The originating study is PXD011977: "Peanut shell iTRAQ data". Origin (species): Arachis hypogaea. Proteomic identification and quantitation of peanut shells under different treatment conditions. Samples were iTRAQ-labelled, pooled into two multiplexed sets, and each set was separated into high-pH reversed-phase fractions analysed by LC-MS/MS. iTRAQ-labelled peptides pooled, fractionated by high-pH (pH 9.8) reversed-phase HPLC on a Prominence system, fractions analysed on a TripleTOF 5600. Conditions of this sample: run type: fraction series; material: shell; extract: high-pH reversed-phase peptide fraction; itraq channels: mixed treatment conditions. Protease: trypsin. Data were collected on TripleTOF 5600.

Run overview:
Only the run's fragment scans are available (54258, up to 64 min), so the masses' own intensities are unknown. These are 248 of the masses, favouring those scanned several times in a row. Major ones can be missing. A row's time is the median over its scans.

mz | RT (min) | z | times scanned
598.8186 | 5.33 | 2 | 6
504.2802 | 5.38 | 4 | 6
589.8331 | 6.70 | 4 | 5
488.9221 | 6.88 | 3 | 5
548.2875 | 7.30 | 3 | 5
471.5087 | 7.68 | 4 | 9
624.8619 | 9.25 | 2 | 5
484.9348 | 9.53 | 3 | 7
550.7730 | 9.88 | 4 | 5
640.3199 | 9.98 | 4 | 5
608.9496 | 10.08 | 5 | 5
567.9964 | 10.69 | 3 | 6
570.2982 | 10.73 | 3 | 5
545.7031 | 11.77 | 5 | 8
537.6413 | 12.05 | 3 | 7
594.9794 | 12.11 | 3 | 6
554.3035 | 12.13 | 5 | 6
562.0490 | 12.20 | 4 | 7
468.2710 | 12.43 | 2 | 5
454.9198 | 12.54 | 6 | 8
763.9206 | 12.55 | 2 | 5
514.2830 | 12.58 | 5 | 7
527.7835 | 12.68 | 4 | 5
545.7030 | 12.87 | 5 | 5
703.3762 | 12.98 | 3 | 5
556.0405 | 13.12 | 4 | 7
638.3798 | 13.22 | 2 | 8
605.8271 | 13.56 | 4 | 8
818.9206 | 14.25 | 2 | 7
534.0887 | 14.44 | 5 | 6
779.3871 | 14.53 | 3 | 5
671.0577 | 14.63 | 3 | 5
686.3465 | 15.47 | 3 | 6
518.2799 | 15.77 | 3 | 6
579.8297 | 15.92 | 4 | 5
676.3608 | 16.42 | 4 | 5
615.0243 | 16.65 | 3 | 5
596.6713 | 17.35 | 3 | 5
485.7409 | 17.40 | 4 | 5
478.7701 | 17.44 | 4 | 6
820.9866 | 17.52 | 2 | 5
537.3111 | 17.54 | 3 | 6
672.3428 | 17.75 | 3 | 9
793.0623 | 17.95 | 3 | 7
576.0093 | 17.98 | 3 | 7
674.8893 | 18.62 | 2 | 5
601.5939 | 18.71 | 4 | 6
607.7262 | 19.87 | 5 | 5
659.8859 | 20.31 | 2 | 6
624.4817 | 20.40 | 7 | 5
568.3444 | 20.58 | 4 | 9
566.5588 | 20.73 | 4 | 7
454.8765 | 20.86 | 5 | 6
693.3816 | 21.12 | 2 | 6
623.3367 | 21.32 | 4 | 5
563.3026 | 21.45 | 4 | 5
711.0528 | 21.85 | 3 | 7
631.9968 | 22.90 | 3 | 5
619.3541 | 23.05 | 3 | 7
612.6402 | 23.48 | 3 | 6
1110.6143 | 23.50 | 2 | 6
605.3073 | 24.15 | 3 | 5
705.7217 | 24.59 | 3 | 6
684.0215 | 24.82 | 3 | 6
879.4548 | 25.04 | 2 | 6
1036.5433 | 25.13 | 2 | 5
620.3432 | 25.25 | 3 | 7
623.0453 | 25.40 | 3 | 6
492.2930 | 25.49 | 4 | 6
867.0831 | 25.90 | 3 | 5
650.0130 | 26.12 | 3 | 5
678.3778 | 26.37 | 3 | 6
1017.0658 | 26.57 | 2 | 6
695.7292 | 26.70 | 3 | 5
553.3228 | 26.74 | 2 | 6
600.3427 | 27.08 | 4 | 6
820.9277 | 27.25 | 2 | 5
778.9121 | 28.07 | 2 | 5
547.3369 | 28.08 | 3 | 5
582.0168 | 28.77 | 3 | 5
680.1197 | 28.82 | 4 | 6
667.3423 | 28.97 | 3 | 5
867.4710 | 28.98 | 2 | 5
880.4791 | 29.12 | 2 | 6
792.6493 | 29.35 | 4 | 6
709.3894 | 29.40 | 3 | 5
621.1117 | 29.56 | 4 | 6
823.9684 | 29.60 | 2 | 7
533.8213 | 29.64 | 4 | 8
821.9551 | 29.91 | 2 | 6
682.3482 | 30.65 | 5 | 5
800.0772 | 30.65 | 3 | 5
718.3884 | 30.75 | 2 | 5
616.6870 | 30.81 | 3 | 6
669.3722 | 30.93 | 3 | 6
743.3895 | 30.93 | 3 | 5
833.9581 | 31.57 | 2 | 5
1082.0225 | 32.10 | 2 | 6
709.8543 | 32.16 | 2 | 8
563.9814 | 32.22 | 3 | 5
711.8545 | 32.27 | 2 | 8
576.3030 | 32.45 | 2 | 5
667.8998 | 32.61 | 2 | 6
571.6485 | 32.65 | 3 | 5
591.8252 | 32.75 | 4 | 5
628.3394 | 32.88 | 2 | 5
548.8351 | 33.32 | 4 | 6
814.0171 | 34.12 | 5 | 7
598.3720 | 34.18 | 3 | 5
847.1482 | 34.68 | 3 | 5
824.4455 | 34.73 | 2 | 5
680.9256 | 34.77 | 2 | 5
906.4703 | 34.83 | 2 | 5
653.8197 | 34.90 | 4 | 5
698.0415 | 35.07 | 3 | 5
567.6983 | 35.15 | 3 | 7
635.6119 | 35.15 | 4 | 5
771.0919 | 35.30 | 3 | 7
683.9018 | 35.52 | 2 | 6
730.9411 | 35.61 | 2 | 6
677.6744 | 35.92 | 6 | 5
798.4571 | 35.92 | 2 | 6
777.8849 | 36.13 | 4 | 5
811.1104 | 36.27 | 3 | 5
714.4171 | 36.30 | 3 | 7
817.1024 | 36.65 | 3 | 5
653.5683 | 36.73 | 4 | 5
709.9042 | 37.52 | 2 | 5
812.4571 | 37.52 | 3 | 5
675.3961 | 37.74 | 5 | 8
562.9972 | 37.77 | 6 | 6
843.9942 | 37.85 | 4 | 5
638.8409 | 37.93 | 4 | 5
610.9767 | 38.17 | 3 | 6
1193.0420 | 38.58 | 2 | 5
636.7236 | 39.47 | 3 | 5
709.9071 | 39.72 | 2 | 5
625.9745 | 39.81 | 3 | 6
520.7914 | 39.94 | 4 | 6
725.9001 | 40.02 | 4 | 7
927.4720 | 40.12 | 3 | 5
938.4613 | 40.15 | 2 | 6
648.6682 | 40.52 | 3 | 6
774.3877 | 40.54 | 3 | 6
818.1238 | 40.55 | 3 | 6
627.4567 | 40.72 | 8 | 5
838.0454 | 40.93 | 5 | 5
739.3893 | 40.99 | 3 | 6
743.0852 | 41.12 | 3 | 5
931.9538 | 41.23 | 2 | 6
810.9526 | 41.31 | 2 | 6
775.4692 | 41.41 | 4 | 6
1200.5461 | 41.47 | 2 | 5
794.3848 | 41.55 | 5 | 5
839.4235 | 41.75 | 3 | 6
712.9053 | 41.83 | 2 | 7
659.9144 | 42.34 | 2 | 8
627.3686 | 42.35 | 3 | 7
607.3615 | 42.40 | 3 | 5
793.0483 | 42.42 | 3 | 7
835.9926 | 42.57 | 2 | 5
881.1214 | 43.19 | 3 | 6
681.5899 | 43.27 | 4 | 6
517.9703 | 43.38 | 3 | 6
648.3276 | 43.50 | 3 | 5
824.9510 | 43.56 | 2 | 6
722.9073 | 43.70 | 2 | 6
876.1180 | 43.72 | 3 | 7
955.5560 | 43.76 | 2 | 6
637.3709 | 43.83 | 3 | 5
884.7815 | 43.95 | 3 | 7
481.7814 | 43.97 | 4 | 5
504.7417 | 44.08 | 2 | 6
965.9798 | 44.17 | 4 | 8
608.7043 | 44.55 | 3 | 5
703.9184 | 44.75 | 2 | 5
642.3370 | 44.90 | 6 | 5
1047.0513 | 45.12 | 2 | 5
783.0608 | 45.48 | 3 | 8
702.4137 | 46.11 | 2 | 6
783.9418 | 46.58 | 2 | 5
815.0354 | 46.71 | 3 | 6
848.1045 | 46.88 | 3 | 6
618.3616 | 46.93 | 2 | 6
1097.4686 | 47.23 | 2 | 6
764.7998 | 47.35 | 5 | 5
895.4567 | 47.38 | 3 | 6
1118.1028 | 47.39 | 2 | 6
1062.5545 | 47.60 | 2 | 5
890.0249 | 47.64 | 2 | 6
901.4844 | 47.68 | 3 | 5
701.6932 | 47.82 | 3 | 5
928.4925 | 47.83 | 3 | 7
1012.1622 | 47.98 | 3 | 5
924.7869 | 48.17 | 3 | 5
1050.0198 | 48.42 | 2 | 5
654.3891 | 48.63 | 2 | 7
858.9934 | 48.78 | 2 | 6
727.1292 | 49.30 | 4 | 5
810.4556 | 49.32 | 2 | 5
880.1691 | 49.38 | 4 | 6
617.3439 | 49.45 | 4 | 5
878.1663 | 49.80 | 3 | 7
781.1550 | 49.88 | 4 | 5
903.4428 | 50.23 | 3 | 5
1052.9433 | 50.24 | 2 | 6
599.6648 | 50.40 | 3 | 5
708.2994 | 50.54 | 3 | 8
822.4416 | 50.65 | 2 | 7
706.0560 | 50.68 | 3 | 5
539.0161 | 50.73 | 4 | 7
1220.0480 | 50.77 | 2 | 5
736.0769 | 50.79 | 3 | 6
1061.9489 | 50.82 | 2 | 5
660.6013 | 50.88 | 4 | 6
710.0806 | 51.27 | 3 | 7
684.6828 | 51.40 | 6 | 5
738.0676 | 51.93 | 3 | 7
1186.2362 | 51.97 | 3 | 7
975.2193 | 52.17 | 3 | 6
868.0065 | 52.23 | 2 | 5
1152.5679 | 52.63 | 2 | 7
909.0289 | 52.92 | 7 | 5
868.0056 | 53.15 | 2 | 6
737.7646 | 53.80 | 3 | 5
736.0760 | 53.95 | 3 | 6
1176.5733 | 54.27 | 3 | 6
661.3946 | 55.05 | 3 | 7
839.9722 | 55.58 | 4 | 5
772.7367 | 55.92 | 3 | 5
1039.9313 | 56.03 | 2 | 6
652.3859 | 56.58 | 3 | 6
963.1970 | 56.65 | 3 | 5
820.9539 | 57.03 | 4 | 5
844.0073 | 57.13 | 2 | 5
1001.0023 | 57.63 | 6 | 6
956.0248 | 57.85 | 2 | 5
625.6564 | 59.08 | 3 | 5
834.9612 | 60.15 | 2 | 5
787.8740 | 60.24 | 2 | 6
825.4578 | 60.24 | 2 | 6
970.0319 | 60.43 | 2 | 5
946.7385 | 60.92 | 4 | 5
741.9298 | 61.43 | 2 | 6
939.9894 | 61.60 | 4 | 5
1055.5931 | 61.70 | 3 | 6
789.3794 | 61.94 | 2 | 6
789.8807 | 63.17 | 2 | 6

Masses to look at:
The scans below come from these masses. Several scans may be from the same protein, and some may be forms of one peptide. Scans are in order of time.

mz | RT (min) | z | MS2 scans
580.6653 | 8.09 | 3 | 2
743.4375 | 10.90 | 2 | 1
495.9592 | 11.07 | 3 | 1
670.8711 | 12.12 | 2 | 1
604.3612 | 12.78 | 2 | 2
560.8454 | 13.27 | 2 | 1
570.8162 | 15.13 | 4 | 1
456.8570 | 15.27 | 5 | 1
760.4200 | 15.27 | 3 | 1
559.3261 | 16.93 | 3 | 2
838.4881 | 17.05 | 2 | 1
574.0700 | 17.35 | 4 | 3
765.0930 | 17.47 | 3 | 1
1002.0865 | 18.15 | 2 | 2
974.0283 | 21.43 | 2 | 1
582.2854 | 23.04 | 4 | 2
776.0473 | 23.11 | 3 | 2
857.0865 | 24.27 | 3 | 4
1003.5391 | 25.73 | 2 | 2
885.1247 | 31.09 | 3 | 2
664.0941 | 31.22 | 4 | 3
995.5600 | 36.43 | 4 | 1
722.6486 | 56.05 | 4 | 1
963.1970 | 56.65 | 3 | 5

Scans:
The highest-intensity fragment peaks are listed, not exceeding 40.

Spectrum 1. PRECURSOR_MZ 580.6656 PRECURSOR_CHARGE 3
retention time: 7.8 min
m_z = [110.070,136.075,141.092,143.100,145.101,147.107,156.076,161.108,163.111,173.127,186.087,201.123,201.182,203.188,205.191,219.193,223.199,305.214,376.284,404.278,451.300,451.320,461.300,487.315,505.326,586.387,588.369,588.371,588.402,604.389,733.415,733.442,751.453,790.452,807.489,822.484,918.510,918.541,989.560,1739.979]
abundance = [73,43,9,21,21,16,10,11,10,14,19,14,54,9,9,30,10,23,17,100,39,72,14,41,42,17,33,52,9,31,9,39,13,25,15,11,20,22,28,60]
Sequence: [iTRAQ8plex]-VTVEGQAYHK[iTRAQ8plex]
Estimated probability: 99%
Next best: none close
Fragment matches: 404.28 (b1); 110.07 (Imm-H); 451.32 (y1); 1739.98 (parent); 588.37 (y2); 136.08 (Imm-Y); 505.33 (b2); 487.32 (b2-H2O); 733.44 (b4); 604.39 (b3); 989.56 (b7); 790.45 (b5); 918.51 (b6); 186.09 (int(GQ)); 586.39 (b3-H2O); 376.28 (a1); 201.12 (int(TV)); 173.13 (int(TV-CO)); 751.45 (y3); 822.48 (y4)

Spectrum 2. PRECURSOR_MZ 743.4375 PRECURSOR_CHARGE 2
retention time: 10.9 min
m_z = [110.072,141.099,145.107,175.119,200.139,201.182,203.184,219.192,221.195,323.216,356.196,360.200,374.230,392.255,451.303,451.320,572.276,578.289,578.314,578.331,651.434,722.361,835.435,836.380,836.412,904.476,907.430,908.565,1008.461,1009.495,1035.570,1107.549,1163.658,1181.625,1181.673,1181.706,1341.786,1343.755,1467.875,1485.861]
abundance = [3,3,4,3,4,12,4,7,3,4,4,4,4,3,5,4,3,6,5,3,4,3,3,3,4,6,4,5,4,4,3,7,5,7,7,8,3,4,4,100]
Sequence: [iTRAQ8plex]-SADGSLSLK[iTRAQ8plex]
Estimated probability: 90%
Next best: none close
Fragment matches: 904.48 (b7-H2O); 578.31 (b3); 908.57 (y6); 451.32 (y1); 651.43 (y3); 1035.57 (b8); 722.36 (b5); 835.44 (b6)

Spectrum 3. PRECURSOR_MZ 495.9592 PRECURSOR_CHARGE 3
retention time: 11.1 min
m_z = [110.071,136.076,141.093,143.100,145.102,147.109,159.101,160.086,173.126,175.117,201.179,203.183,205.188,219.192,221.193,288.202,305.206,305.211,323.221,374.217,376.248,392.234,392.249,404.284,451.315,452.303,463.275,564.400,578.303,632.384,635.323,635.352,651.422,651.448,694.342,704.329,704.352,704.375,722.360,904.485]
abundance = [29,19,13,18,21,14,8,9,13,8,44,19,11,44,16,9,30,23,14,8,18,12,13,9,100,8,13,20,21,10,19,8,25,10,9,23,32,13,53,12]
Same neutral mass as scan 2, in a different charge state and at about the same time. Recurring here: that scan's b3, b5, y1 and y3.
Sequence: [iTRAQ8plex]-SADGSLSLK[iTRAQ8plex]
Estimated probability: 99%
Next best: none close
Fragment matches: 451.32 (y1); 722.36 (b5); 704.35 (b5-H2O); 651.42 (y3); 305.21 (intact tag); 578.30 (b3); 564.40 (y2); 635.32 (b4); 392.25 (b1); 463.28 (b2); 904.49 (b7-H2O)

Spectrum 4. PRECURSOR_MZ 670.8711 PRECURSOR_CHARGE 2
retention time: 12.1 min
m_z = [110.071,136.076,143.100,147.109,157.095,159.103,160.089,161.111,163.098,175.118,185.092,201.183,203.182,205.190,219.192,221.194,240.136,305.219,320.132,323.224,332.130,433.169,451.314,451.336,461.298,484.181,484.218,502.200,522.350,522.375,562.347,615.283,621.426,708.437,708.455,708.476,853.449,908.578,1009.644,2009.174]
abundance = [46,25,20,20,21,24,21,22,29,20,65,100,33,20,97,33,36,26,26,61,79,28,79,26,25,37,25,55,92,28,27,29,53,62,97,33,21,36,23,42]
Sequence: [Acetyl]-AAM[Oxidation]TSISVAK[iTRAQ8plex]
Estimated probability: 90%
Next best: none close
Fragment matches: 708.46 (y4); 522.35 (y2); 451.31 (y1); 332.13 (b3); 185.09 (b2); 502.20 (b5-H2O); 621.43 (y3); 908.58 (y6); 615.28 (b6-H2O); 433.17 (b4); 157.10 (a2)

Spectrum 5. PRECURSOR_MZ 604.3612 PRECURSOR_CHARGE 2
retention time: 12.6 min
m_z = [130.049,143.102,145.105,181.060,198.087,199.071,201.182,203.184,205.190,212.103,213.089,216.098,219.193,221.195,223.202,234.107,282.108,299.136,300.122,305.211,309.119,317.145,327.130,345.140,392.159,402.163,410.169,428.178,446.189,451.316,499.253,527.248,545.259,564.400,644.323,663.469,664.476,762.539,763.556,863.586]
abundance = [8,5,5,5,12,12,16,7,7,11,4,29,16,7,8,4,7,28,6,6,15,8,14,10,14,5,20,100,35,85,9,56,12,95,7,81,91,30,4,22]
Sequence: [Acetyl]-SSQTVVLK[iTRAQ8plex]
Estimated probability: 99%
Next best: none close
Fragment matches: 428.18 (b4-H2O); 564.40 (y2); 451.32 (y1); 663.47 (y3); 527.25 (b5-H2O); 446.19 (b4); 762.54 (y4); 216.10 (int(SQ)); 863.59 (y5); 327.13 (b3-H2O); 198.09 (int(SQ-H2O)); 199.07 (b2-H2O); 545.26 (b5); 345.14 (b3); 317.15 (a3); 130.05 (b1); 644.32 (b6); 305.21 (intact tag)

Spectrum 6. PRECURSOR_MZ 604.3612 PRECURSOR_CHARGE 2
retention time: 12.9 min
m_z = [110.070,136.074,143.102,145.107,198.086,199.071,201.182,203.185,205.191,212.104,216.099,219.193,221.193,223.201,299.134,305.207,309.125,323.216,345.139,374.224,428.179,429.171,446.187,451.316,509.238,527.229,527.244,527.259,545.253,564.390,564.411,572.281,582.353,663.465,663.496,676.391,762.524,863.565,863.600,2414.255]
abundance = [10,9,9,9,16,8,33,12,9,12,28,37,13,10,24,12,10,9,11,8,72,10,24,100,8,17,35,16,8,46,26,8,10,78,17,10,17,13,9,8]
The same precursor as scan 5 and at about the same time. Shared peaks include scan 5's b3, b4, b5, y1 and y3.
Sequence: [Acetyl]-SSQTVVLK[iTRAQ8plex]
Estimated probability: 99%
Next best: none close
Fragment matches: 451.32 (y1); 663.47 (y3); 428.18 (b4-H2O); 527.24 (b5-H2O); 216.10 (int(SQ)); 446.19 (b4); 198.09 (int(SQ-H2O)); 345.14 (b3); 199.07 (b2-H2O); 545.25 (b5)

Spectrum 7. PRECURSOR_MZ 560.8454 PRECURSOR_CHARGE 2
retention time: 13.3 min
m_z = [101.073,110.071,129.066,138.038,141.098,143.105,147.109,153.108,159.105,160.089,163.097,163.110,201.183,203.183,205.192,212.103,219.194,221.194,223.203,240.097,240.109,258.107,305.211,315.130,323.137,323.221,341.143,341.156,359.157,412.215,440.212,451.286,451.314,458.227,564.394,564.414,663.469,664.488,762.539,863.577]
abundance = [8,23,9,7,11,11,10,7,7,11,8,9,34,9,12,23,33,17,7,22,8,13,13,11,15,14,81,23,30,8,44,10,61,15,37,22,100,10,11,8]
Compared with scan 5, the neutral mass is about 87.03 Da lighter. Shared peaks include that scan's y1, y2, y3, y4 and y5. Moved by the same mass: scan 5's b3 to 258.11 (b2 here), b4 to 359.16 (b3 here), b5 to 458.23 (b4 here).
Sequence: [Acetyl]-SQTVVLK[iTRAQ8plex]
Estimated probability: 99%
Next best: none close
Fragment matches: 663.47 (y3); 341.14 (b3-H2O); 451.31 (y1); 440.21 (b4-H2O); 564.39 (y2); 359.16 (b3); 240.10 (b2-H2O); 458.23 (b4); 305.21 (intact tag); 258.11 (b2); 762.54 (y4); 863.58 (y5)

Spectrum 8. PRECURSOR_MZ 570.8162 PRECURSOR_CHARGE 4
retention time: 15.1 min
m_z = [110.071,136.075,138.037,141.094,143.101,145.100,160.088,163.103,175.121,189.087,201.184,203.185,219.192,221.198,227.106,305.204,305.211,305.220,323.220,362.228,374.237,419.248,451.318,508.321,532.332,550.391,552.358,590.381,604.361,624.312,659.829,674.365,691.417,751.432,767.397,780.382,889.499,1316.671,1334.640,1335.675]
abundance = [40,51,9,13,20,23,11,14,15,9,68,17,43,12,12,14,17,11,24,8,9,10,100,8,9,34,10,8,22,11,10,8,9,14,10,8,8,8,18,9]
Sequence: [iTRAQ8plex]-GIEFHTEESPQAVVK[iTRAQ8plex] picked at isotope +1
Estimated probability: 98%
Next best: none close
Fragment matches: 451.32 (y1); 110.07 (Imm-H); 550.39 (y2); 604.36 (b3); 1334.64 (b9); 305.21 (intact tag); 751.43 (b4); 624.31 (b8++); 362.23 (b1); 780.38 (b11++)

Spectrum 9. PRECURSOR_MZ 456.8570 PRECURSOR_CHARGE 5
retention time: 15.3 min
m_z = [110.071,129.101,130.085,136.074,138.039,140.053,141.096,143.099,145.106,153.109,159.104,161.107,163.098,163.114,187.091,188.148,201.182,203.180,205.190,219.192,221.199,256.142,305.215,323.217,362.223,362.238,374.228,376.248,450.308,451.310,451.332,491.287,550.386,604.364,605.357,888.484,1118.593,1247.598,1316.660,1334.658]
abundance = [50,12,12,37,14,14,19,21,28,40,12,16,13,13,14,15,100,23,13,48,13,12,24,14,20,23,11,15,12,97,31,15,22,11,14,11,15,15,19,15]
Sequence: [iTRAQ8plex]-GIEFHTEESPQAVVK[iTRAQ8plex] picked at isotope +1
Estimated probability: 98%
Next best: none close
Fragment matches: 451.31 (y1); 110.07 (Imm-H); 305.22 (intact tag); 362.24 (b1); 550.39 (y2); 1316.66 (b9-H2O); 1334.66 (b9); 1118.59 (b7); 1247.60 (b8); 888.48 (b5); 604.36 (b3)

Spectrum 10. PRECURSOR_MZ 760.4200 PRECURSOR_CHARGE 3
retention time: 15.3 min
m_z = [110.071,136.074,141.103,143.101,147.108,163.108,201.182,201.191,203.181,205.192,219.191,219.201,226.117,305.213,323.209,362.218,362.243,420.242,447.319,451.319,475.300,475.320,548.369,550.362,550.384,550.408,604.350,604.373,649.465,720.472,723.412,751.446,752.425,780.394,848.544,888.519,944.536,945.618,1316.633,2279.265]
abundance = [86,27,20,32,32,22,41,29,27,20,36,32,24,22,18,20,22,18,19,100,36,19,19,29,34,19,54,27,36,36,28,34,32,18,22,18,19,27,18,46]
Sequence: [iTRAQ8plex]-GIEFHTEESPQAVVK[iTRAQ8plex]
Estimated probability: 99%
Next best: none close
Fragment matches: 451.32 (y1); 110.07 (Imm-H); 604.35 (b3); 2279.27 (parent); 649.47 (y3); 550.38 (y2); 945.62 (y6); 305.21 (intact tag); 848.54 (y5); 447.32 (a2); 475.32 (b2); 780.39 (b11++); 1316.63 (b9-H2O)

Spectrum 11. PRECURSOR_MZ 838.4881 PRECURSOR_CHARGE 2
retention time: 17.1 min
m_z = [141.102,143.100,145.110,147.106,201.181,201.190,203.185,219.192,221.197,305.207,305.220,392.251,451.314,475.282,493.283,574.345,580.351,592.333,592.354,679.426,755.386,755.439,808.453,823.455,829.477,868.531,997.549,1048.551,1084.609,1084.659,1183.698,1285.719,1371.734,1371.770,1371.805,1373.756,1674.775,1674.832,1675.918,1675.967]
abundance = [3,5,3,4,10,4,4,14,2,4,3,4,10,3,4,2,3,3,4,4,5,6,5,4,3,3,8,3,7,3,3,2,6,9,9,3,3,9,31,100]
Sequence: [iTRAQ8plex]-STVYLEVEK[iTRAQ8plex]
Estimated probability: 99%
Next best: none close
Fragment matches: 1675.97 (parent); 451.31 (y1); 997.55 (b6); 1084.61 (y6); 808.45 (y4); 592.35 (b3); 679.43 (y3); 392.25 (b1); 493.28 (b2); 1183.70 (y7); 580.35 (y2); 592.33 (y7++); 829.48 (parent-H2O++); 475.28 (b2-H2O); 574.35 (b3-H2O)

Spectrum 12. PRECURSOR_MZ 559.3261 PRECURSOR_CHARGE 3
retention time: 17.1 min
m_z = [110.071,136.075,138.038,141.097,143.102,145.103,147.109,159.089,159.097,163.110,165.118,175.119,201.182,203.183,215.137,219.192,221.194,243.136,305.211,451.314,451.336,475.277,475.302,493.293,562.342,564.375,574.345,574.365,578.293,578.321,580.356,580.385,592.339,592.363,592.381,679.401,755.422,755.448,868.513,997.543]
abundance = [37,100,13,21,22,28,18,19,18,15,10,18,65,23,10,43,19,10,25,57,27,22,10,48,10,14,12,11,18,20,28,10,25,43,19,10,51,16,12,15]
The same neutral mass as scan 11, in a different charge state and at about the same time. Shared peaks include scan 11's b2, b3, b6, y1, y2 and y7++.
Sequence: [iTRAQ8plex]-STVYLEVEK[iTRAQ8plex]
Estimated probability: 99%
Next best: none close
Fragment matches: 136.08 (Imm-Y); 451.31 (y1); 755.42 (b4); 493.29 (b2); 592.36 (b3); 580.36 (y2); 305.21 (intact tag); 592.34 (y7++); 475.28 (b2-H2O); 997.54 (b6); 564.38 (a3); 868.51 (b5); 574.35 (b3-H2O); 562.34 (y2-H2O)

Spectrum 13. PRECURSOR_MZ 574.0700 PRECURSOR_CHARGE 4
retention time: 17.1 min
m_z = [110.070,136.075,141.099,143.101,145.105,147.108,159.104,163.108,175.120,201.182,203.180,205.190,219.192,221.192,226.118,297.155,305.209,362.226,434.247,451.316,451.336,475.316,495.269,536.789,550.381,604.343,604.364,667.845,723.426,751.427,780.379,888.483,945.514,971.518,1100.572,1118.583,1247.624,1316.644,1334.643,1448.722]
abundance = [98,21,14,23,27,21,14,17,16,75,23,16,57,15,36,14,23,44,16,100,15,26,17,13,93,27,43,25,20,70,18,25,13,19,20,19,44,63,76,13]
Sequence: [iTRAQ8plex]-GIEFHTEESPQAIVK[iTRAQ8plex]
Estimated probability: 99%
Next best: none close
Fragment matches: 451.32 (y1); 110.07 (Imm-H); 550.38 (y2); 1334.64 (b9); 751.43 (b4); 1316.64 (b9-H2O); 1247.62 (b8); 604.36 (b3); 226.12 (int(PQ)); 475.32 (b2); 888.48 (b5); 305.21 (intact tag); 723.43 (a4); 1100.57 (b7-H2O); 971.52 (b6-H2O); 1118.58 (b7); 780.38 (b11++); 495.27 (b6++); 297.16 (int(PQA))

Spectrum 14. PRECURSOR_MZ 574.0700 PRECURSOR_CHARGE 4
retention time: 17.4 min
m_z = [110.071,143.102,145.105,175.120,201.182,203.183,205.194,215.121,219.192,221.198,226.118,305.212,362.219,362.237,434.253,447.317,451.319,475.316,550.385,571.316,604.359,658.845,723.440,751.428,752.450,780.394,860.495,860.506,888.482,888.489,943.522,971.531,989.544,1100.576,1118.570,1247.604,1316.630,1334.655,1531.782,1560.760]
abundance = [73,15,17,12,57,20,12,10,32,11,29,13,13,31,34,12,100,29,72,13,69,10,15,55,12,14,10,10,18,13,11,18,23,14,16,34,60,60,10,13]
The same precursor as scan 13 and at about the same time. Recurring here: that scan's b4, b5, b7, b8, b9, b11++, y1 and y2.
Sequence: [iTRAQ8plex]-GIEFHTEESPQAIVK[iTRAQ8plex]
Estimated probability: 99%
Next best: none close
Fragment matches: 451.32 (y1); 110.07 (Imm-H); 550.39 (y2); 604.36 (b3); 1316.63 (b9-H2O); 1334.66 (b9); 751.43 (b4); 1247.60 (b8); 362.24 (b1); 475.32 (b2); 226.12 (int(PQ)); 989.54 (b6); 971.53 (b6-H2O); 1118.57 (b7); 1100.58 (b7-H2O); 780.39 (b11++); 888.49 (b5); 305.21 (intact tag); 447.32 (a2); 860.50 (a5)

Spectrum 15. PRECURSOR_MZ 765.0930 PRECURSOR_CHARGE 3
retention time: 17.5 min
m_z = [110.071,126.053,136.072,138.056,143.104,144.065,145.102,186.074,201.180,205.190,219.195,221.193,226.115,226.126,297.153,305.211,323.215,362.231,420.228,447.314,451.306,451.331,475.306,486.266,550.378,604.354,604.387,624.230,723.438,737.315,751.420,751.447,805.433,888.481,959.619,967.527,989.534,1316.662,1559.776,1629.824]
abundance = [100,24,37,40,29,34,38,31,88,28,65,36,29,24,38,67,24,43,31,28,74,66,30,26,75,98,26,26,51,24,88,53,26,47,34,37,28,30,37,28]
The same neutral mass as scan 13, at another charge and at about the same time. The peaks in common include that scan's b2, b3, b4, b5, y1 and y2.
Sequence: [iTRAQ8plex]-GIEFHTEESPQAIVK[iTRAQ8plex]
Estimated probability: 99%
Next best: none close
Fragment matches: 110.07 (Imm-H); 604.35 (b3); 751.42 (b4); 550.38 (y2); 451.31 (y1); 305.21 (intact tag); 888.48 (b5); 362.23 (b1); 297.15 (int(PQA)); 1559.78 (b11); 959.62 (y6); 475.31 (b2); 1316.66 (b9-H2O); 989.53 (b6); 447.31 (a2); 486.27 (b6-H2O++)

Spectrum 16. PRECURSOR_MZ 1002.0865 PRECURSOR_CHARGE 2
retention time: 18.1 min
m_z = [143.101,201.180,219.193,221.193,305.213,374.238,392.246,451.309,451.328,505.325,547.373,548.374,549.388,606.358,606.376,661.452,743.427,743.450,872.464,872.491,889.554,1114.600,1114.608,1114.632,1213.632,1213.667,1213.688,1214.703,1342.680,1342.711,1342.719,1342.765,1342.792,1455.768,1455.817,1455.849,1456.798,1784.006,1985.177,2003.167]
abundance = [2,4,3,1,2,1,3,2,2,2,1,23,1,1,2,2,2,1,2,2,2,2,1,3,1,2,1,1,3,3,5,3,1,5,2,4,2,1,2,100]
Sequence: [iTRAQ8plex]-SLTHEEIVEIPK[iTRAQ8plex]
Estimated probability: 99%
Next best: none close
Fragment matches: 2003.17 (parent); 548.37 (y2); 1342.72 (b9); 392.25 (b1); 505.33 (b2); 743.43 (b4); 889.55 (y5); 305.21 (intact tag); 872.49 (b5); 661.45 (y3); 1213.67 (b8); 606.38 (b3); 1455.82 (b10); 1114.61 (b7)

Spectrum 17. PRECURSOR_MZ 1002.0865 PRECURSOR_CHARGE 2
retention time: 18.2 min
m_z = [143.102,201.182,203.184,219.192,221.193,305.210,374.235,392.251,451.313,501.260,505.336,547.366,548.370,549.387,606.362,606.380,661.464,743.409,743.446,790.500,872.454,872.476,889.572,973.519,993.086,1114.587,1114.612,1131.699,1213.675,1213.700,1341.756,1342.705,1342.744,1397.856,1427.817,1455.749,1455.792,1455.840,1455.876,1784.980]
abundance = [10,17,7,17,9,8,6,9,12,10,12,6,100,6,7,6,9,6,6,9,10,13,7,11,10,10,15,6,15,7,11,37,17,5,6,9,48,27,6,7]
Same precursor as scan 16 and at about the same time. The peaks in common include that scan's b5, b7, b8, b9, b10, y2, y3 and y5.
Sequence: [iTRAQ8plex]-SLTHEEIVEIPK[iTRAQ8plex]
Estimated probability: 99%
Next best: none close
Fragment matches: 548.37 (y2); 1455.79 (b10); 1342.71 (b9); 1213.68 (b8); 1114.61 (b7); 872.48 (b5); 505.34 (b2); 451.31 (y1); 993.09 (parent-H2O++); 501.26 (b6++); 661.46 (y3); 790.50 (y4); 392.25 (b1); 889.57 (y5); 1131.70 (y7); 606.38 (b3); 1427.82 (a10); 743.45 (b4)

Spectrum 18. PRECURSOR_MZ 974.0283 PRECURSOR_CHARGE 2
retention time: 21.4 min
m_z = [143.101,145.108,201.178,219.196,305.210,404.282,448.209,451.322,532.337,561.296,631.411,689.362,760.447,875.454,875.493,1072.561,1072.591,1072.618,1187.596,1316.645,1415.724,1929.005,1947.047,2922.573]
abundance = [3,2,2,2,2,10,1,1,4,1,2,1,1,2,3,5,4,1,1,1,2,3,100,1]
Sequence: [iTRAQ8plex]-VQVEDGNVLQISGER
Estimated probability: 99%
Next best: none close
Fragment matches: 1947.05 (parent); 404.28 (b1); 1072.56 (y10); 532.34 (b2); 875.49 (b5); 305.21 (intact tag); 631.41 (b3); 1415.72 (y13); 1187.60 (y11); 760.45 (b4); 448.21 (y4); 689.36 (y6); 1316.65 (y12); 561.30 (y5)

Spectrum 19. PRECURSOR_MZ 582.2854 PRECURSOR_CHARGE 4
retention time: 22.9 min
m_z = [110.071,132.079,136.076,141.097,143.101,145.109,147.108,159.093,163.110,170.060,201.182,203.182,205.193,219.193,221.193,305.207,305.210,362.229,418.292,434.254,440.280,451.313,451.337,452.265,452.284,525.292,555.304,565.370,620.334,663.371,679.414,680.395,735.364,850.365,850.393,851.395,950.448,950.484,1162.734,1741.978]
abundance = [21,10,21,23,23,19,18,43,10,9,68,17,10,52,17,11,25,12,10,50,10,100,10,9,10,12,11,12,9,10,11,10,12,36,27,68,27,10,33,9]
Sequence: none found

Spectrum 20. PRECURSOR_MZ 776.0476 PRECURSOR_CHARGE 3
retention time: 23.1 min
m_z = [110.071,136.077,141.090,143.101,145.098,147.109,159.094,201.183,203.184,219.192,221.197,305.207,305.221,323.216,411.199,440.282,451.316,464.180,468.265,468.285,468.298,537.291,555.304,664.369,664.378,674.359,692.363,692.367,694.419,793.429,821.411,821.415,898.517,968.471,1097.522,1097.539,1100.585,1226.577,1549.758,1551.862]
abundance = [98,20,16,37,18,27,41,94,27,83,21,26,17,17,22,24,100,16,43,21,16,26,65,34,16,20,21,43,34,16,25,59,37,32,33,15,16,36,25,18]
Sequence: [iTRAQ8plex]-YSHEFEESN[Deamidated]GFGWK[iTRAQ8plex]
Estimated probability: 95%
Next best: none close
Fragment matches: 451.32 (y1); 110.07 (Imm-H); 555.30 (b2); 692.37 (b3); 159.09 (Imm-W); 898.52 (y5); 1226.58 (b7); 694.42 (y3); 664.37 (a3); 1097.52 (b6); 968.47 (b5); 537.29 (b2-H2O); 821.41 (b4); 440.28 (a1); 468.29 (b1); 136.08 (Imm-Y); 674.36 (b3-H2O); 1100.59 (y7)

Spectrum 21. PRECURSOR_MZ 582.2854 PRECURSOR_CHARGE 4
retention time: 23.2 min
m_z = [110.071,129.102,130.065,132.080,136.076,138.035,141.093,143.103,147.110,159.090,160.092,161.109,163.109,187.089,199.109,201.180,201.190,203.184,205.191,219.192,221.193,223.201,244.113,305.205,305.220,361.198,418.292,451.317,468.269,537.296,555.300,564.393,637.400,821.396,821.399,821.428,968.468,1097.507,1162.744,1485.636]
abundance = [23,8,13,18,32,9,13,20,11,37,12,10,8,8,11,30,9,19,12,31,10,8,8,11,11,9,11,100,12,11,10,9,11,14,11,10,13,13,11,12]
The same neutral mass as scan 20, at another charge and at about the same time. Recurring here: that scan's b2, b4, b5, b6 and y1.
Sequence: [iTRAQ8plex]-YSHEFEESN[Deamidated]GFGWK[iTRAQ8plex]
Estimated probability: 90%
Next best: none close
Fragment matches: 451.32 (y1); 159.09 (Imm-W); 136.08 (Imm-Y); 110.07 (Imm-H); 1097.51 (b6); 968.47 (b5); 468.27 (b1); 1485.64 (b10); 637.40 (y2); 821.40 (b4); 537.30 (b2-H2O); 555.30 (b2)

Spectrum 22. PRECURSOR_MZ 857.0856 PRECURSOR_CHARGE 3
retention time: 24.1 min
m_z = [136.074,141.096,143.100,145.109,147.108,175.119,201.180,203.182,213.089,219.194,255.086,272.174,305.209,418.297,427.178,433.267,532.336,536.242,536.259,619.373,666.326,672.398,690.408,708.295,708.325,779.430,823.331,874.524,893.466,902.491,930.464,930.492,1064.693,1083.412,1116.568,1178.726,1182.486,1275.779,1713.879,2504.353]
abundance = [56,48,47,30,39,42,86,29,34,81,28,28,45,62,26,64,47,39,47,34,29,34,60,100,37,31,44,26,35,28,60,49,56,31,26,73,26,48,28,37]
Sequence: [iTRAQ8plex]-QVSAPDVDSSYGEPTEMLSPR
Estimated probability: 90%
Next best: none close
Fragment matches: 433.27 (b1); 690.41 (b4); 930.46 (y8); 136.07 (Imm-Y); 532.34 (b2); 175.12 (y1); 619.37 (b3); 672.40 (b4-H2O); 272.17 (y2); 902.49 (b6); 427.18 (int(PDVD)); 1116.57 (b8)

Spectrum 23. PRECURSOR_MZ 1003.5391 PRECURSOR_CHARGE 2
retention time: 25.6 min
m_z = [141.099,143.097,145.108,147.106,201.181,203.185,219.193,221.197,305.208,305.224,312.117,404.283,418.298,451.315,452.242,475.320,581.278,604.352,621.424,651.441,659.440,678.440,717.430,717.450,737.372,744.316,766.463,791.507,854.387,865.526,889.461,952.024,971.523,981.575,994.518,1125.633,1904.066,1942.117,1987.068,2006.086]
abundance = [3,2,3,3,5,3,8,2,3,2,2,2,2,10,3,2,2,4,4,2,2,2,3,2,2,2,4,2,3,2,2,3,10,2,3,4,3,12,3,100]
Sequence: [iTRAQ8plex]-M[Oxidation]EGVESFDINLK[iTRAQ8plex]
Estimated probability: 90%
Next best: none close
Fragment matches: 451.32 (y1); 994.52 (parent-H2O++); 452.24 (b1); 678.44 (y3); 889.46 (b6-CH4SO); 737.37 (b4)

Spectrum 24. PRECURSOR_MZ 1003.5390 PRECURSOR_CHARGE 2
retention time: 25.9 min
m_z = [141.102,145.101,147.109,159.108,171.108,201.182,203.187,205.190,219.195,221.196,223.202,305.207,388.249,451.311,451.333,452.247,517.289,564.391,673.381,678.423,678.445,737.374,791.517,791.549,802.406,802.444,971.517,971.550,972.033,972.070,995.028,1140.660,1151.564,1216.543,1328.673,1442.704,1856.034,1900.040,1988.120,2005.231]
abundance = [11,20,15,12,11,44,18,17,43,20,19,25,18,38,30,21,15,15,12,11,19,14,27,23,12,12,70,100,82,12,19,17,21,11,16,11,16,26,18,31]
Same precursor as scan 23 and at about the same time. Shared peaks include scan 23's b1, b4, y1 and y3.
Sequence: [iTRAQ8plex]-M[Oxidation]EGVESFDINLK[iTRAQ8plex]
Estimated probability: 99%
Next best: none close
Fragment matches: 451.31 (y1); 791.52 (y4); 452.25 (b1); 678.45 (y3); 995.03 (parent-NH3++); 1140.66 (y7); 517.29 (b2-CH4SO); 564.39 (y2); 737.37 (b4); 673.38 (b4-CH4SO); 1442.70 (b10)

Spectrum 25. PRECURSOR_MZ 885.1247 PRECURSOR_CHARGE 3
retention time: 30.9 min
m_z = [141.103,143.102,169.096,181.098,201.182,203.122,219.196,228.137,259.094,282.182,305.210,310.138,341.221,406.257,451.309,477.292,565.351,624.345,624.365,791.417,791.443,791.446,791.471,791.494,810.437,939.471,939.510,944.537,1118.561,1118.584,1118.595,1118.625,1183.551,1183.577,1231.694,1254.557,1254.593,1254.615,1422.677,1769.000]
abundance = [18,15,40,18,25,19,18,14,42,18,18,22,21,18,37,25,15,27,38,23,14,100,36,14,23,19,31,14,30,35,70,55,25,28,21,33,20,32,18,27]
Sequence: [iTRAQ8plex]-TAFWEN[Deamidated]EAPALPTQ[Deamidated]PENK[iTRAQ8plex]
Estimated probability: 95%
Next best: none close
Fragment matches: 791.45 (y4); 1118.60 (y7); 169.10 (int(AP)); 624.37 (b3); 451.31 (y1); 477.29 (b2); 1183.55 (b7); 810.44 (b4); 791.42 (y12-H2O++); 1231.69 (y8); 1254.59 (b8); 939.47 (b5); 141.10 (int(AP-CO)); 305.21 (intact tag); 1422.68 (b10); 406.26 (b1); 565.35 (y2)

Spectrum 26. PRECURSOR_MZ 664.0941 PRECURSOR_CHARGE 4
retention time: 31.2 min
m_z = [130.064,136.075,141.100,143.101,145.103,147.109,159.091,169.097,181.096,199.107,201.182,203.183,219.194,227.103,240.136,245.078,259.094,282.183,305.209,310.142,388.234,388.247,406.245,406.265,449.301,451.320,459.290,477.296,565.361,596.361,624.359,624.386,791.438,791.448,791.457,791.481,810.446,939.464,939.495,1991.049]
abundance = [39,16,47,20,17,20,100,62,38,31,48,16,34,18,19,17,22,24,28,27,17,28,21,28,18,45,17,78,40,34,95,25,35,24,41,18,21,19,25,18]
Sequence: [iTRAQ8plex]-TAFWEN[Deamidated]EAPALPTQPENK[iTRAQ8plex] picked at isotope +1
Estimated probability: 35%
Next best: [iTRAQ8plex]-TAFWEN[Deamidated]EAPALPTQ[Deamidated]PENK[iTRAQ8plex] 30%; [iTRAQ8plex]-TAFWENEAPALPTQ[Deamidated]PENK[iTRAQ8plex] picked at isotope +1 10%; [iTRAQ8plex]-TAFWENEAPALPTEPENK[iTRAQ8plex] picked at isotope +1 10%
Fragment matches for the first candidate: 159.09 (Imm-W); 624.36 (b3); 477.30 (b2); 169.10 (int(AP)); 451.32 (y1); 791.46 (y4); 565.36 (y2); 181.10 (int(PT-H2O)); 791.44 (y12-NH3++); 596.36 (a3); 199.11 (int(PT)); 406.27 (b1); 939.50 (b5); 282.18 (int(PAL)); 810.45 (b4); 240.14 (int(APA)); 227.10 (int(PE)); 449.30 (a2); 459.29 (b2-H2O); 245.08 (int(EN[Deamidated]))

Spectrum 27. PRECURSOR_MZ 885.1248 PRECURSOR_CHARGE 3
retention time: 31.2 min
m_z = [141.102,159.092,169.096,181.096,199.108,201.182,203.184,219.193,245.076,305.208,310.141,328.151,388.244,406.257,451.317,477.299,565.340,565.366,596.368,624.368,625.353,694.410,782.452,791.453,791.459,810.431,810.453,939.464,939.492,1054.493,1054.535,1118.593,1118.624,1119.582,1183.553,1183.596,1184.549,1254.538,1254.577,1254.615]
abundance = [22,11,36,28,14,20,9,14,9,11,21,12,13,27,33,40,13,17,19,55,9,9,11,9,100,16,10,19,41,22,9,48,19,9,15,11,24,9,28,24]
The same precursor as scan 25 and at about the same time. The peaks in common include scan 25's b3, b4, b5, b7, b8, y1, y4 and y7.
Sequence: [iTRAQ8plex]-TAFWEN[Deamidated]EAPALPTQ[Deamidated]PENK[iTRAQ8plex]
Estimated probability: 95%
Next best: none close
Fragment matches: 791.46 (y4); 624.37 (b3); 1118.59 (y7); 939.49 (b5); 477.30 (b2); 169.10 (int(AP)); 451.32 (y1); 1254.58 (b8); 181.10 (int(PT-H2O)); 406.26 (b1); 141.10 (int(AP-CO)); 310.14 (int(PTQ[Deamidated]-H2O)); 596.37 (a3); 565.37 (y2); 1183.55 (b7); 199.11 (int(PT)); 328.15 (int(PTQ[Deamidated])); 159.09 (Imm-W); 782.45 (a4); 810.45 (b4); 245.08 (int(EN[Deamidated])); 694.41 (y3); 1054.54 (b6)

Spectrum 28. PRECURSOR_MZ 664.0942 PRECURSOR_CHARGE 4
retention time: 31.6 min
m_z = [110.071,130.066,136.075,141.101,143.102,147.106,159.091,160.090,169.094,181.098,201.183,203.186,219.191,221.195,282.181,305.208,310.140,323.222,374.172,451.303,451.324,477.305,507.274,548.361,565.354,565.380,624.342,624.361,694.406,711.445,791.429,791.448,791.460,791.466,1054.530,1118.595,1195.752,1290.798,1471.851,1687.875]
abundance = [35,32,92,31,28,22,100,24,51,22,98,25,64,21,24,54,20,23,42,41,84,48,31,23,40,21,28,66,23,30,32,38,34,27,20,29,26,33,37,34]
Same neutral mass as scan 25, at another charge. The peaks in common include that scan's b2, b3, y2, y4 and y7.
Sequence: [iTRAQ8plex]-TAFWEN[Deamidated]EAPALPTQ[Deamidated]PENK[iTRAQ8plex]
Estimated probability: 65%
Next best: [iTRAQ8plex]-TAFWEN[Deamidated]EAPALPTQPENK[iTRAQ8plex] picked at isotope +1 15%
The 1 Da shift has two readings: isotope or deamidation.
Fragment matches for the first candidate: 159.09 (Imm-W); 451.32 (y1); 624.36 (b3); 477.31 (b2); 565.35 (y2); 791.46 (y4); 791.43 (y12-H2O++); 1118.60 (y7); 282.18 (int(PAL)); 694.41 (y3); 1054.53 (b6)

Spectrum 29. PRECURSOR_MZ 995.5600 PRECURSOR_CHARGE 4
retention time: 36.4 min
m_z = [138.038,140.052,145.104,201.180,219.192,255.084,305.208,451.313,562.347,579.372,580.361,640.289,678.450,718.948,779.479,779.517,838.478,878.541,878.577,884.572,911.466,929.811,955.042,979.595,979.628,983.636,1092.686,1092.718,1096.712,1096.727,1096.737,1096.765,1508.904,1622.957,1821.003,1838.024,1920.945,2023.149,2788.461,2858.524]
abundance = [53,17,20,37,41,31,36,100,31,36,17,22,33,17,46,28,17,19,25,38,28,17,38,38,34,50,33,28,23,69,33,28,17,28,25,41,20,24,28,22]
Sequence: not identified

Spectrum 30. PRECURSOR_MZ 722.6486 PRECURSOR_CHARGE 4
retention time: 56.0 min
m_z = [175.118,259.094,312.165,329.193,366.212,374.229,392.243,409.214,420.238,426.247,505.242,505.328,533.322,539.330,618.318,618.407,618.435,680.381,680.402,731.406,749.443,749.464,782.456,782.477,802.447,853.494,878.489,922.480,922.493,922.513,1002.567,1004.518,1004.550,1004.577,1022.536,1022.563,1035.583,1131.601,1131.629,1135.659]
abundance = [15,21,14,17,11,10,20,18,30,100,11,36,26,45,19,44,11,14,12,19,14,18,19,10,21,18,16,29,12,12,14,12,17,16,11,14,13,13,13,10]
Sequence: [iTRAQ8plex]-SILMEGSLVETQSILEAGSVLPPGR
Estimated probability: 99%
Next best: none close
Fragment matches: 426.25 (y4); 539.33 (y5); 618.41 (b3); 505.33 (b2); 392.24 (b1); 782.46 (y8); 409.21 (y4-NH3); 853.49 (y9); 329.19 (y3); 1004.55 (b7-H2O); 878.49 (b5); 175.12 (y1); 312.17 (y3-NH3); 749.44 (b4); 1022.54 (b7)

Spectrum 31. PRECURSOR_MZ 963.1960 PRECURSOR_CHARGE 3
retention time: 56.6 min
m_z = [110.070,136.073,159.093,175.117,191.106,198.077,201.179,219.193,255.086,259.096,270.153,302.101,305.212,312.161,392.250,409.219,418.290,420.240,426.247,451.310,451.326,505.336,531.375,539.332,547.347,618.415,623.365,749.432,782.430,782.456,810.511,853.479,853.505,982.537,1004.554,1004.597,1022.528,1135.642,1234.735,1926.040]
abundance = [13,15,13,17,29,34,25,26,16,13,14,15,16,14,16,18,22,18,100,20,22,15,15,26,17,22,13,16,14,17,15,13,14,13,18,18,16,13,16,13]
Same neutral mass as scan 30, in a different charge state. The peaks in common include scan 30's b1, b2, b3, y1, y4, y5 and y8.
Sequence: [iTRAQ8plex]-SILMEGSLVETQSILEAGSVLPPGR
Estimated probability: 90%
Next best: none close
Fragment matches: 426.25 (y4); 539.33 (y5); 618.42 (b3); 409.22 (y4-NH3); 1004.55 (b7-H2O); 782.46 (y8); 175.12 (y1); 392.25 (b1); 305.21 (intact tag); 505.34 (b2); 1135.64 (b8); 982.54 (y10)

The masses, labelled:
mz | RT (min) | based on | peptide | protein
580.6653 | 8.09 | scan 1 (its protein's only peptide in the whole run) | [iTRAQ8plex]-VTVEGQAYHK[iTRAQ8plex] | LIM zinc-binding domain-containing protein (A0A444X2V6) (rests on one peptide)
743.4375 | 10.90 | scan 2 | [iTRAQ8plex]-SADGSLSLK[iTRAQ8plex] | Glutathione reductase (A0A444YGG9)
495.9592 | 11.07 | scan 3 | [iTRAQ8plex]-SADGSLSLK[iTRAQ8plex] | Glutathione reductase (A0A444YGG9)
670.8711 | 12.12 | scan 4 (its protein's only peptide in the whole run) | [Acetyl]-AAM[Oxidation]TSISVAK[iTRAQ8plex] | Alpha/beta hydrolase fold-3 domain-containing protein (A0A445D7E7) (rests on one peptide)
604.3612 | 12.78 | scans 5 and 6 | [Acetyl]-SSQTVVLK[iTRAQ8plex] | HMA domain-containing protein (A0A445AH09)
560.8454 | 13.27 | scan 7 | [Acetyl]-SQTVVLK[iTRAQ8plex] | HMA domain-containing protein (A0A445AH09)
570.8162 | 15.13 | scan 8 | [iTRAQ8plex]-GIEFHTEESPQAVVK[iTRAQ8plex] picked at isotope +1 | Glutathione reductase (A0A444YGG9)
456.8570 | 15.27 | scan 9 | [iTRAQ8plex]-GIEFHTEESPQAVVK[iTRAQ8plex] picked at isotope +1 | Glutathione reductase (A0A444YGG9)
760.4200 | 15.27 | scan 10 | [iTRAQ8plex]-GIEFHTEESPQAVVK[iTRAQ8plex] | Glutathione reductase (A0A444YGG9)
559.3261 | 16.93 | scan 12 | [iTRAQ8plex]-STVYLEVEK[iTRAQ8plex] | Uncharacterized protein (A0A444ZYG1)
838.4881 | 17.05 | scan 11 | [iTRAQ8plex]-STVYLEVEK[iTRAQ8plex] | Uncharacterized protein (A0A444ZYG1)
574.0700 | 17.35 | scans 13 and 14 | [iTRAQ8plex]-GIEFHTEESPQAIVK[iTRAQ8plex] | a variant or close relative of Glutathione reductase (A0A444YGG9)
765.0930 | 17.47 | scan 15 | [iTRAQ8plex]-GIEFHTEESPQAIVK[iTRAQ8plex] | a variant or close relative of Glutathione reductase (A0A444YGG9)
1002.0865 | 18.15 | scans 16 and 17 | [iTRAQ8plex]-SLTHEEIVEIPK[iTRAQ8plex] | Uncharacterized protein (A0A444ZYG1)
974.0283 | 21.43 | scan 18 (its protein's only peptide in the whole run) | [iTRAQ8plex]-VQVEDGNVLQISGER | SHSP domain-containing protein (A0A445CYN1) (rests on one peptide)
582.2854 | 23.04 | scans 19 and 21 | [iTRAQ8plex]-YSHEFEESN[Deamidated]GFGWK[iTRAQ8plex] | Glutathione reductase (A0A444YGG9)
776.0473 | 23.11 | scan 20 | [iTRAQ8plex]-YSHEFEESN[Deamidated]GFGWK[iTRAQ8plex] | Glutathione reductase (A0A444YGG9)
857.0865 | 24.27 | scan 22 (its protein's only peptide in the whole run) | [iTRAQ8plex]-QVSAPDVDSSYGEPTEMLSPR | Sucrose-phosphate synthase (A0A445EMT6) (rests on one peptide)
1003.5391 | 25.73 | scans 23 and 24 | [iTRAQ8plex]-M[Oxidation]EGVESFDINLK[iTRAQ8plex] | HMA domain-containing protein (A0A445AH09)
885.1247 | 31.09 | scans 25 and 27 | [iTRAQ8plex]-TAFWEN[Deamidated]EAPALPTQ[Deamidated]PENK[iTRAQ8plex] | a variant or close relative of HMA domain-containing protein (A0A445AH09)
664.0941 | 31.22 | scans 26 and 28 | [iTRAQ8plex]-TAFWEN[Deamidated]EAPALPTQ[Deamidated]PENK[iTRAQ8plex] (uncertain) | a variant or close relative of HMA domain-containing protein (A0A445AH09)
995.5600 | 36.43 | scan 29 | unknown | -
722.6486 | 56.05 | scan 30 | [iTRAQ8plex]-SILMEGSLVETQSILEAGSVLPPGR | Uncharacterized protein (A0A444ZYG1)
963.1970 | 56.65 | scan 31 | [iTRAQ8plex]-SILMEGSLVETQSILEAGSVLPPGR | Uncharacterized protein (A0A444ZYG1)

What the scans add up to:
- Scans 2, 3, 8, 9, 10, 13, 14, 15, 20 and 21: 4 peptides of Glutathione reductase (Ahy_B06g079905, A0A444YGG9) or of its close relatives.
- Scans 5, 6, 7, 23, 24, 25, 27 and 28: 4 peptides of HMA domain-containing protein (Ahy_B02g059710, A0A445AH09) or of its close relatives. Scan 26 may belong here too.
- Scans 11, 12, 16, 17, 30 and 31: 3 peptides of Uncharacterized protein (Ahy_B03g064011, A0A444ZYG1). These scans cover residues 165-189, 207-218 and 238-246 of its 255 residues.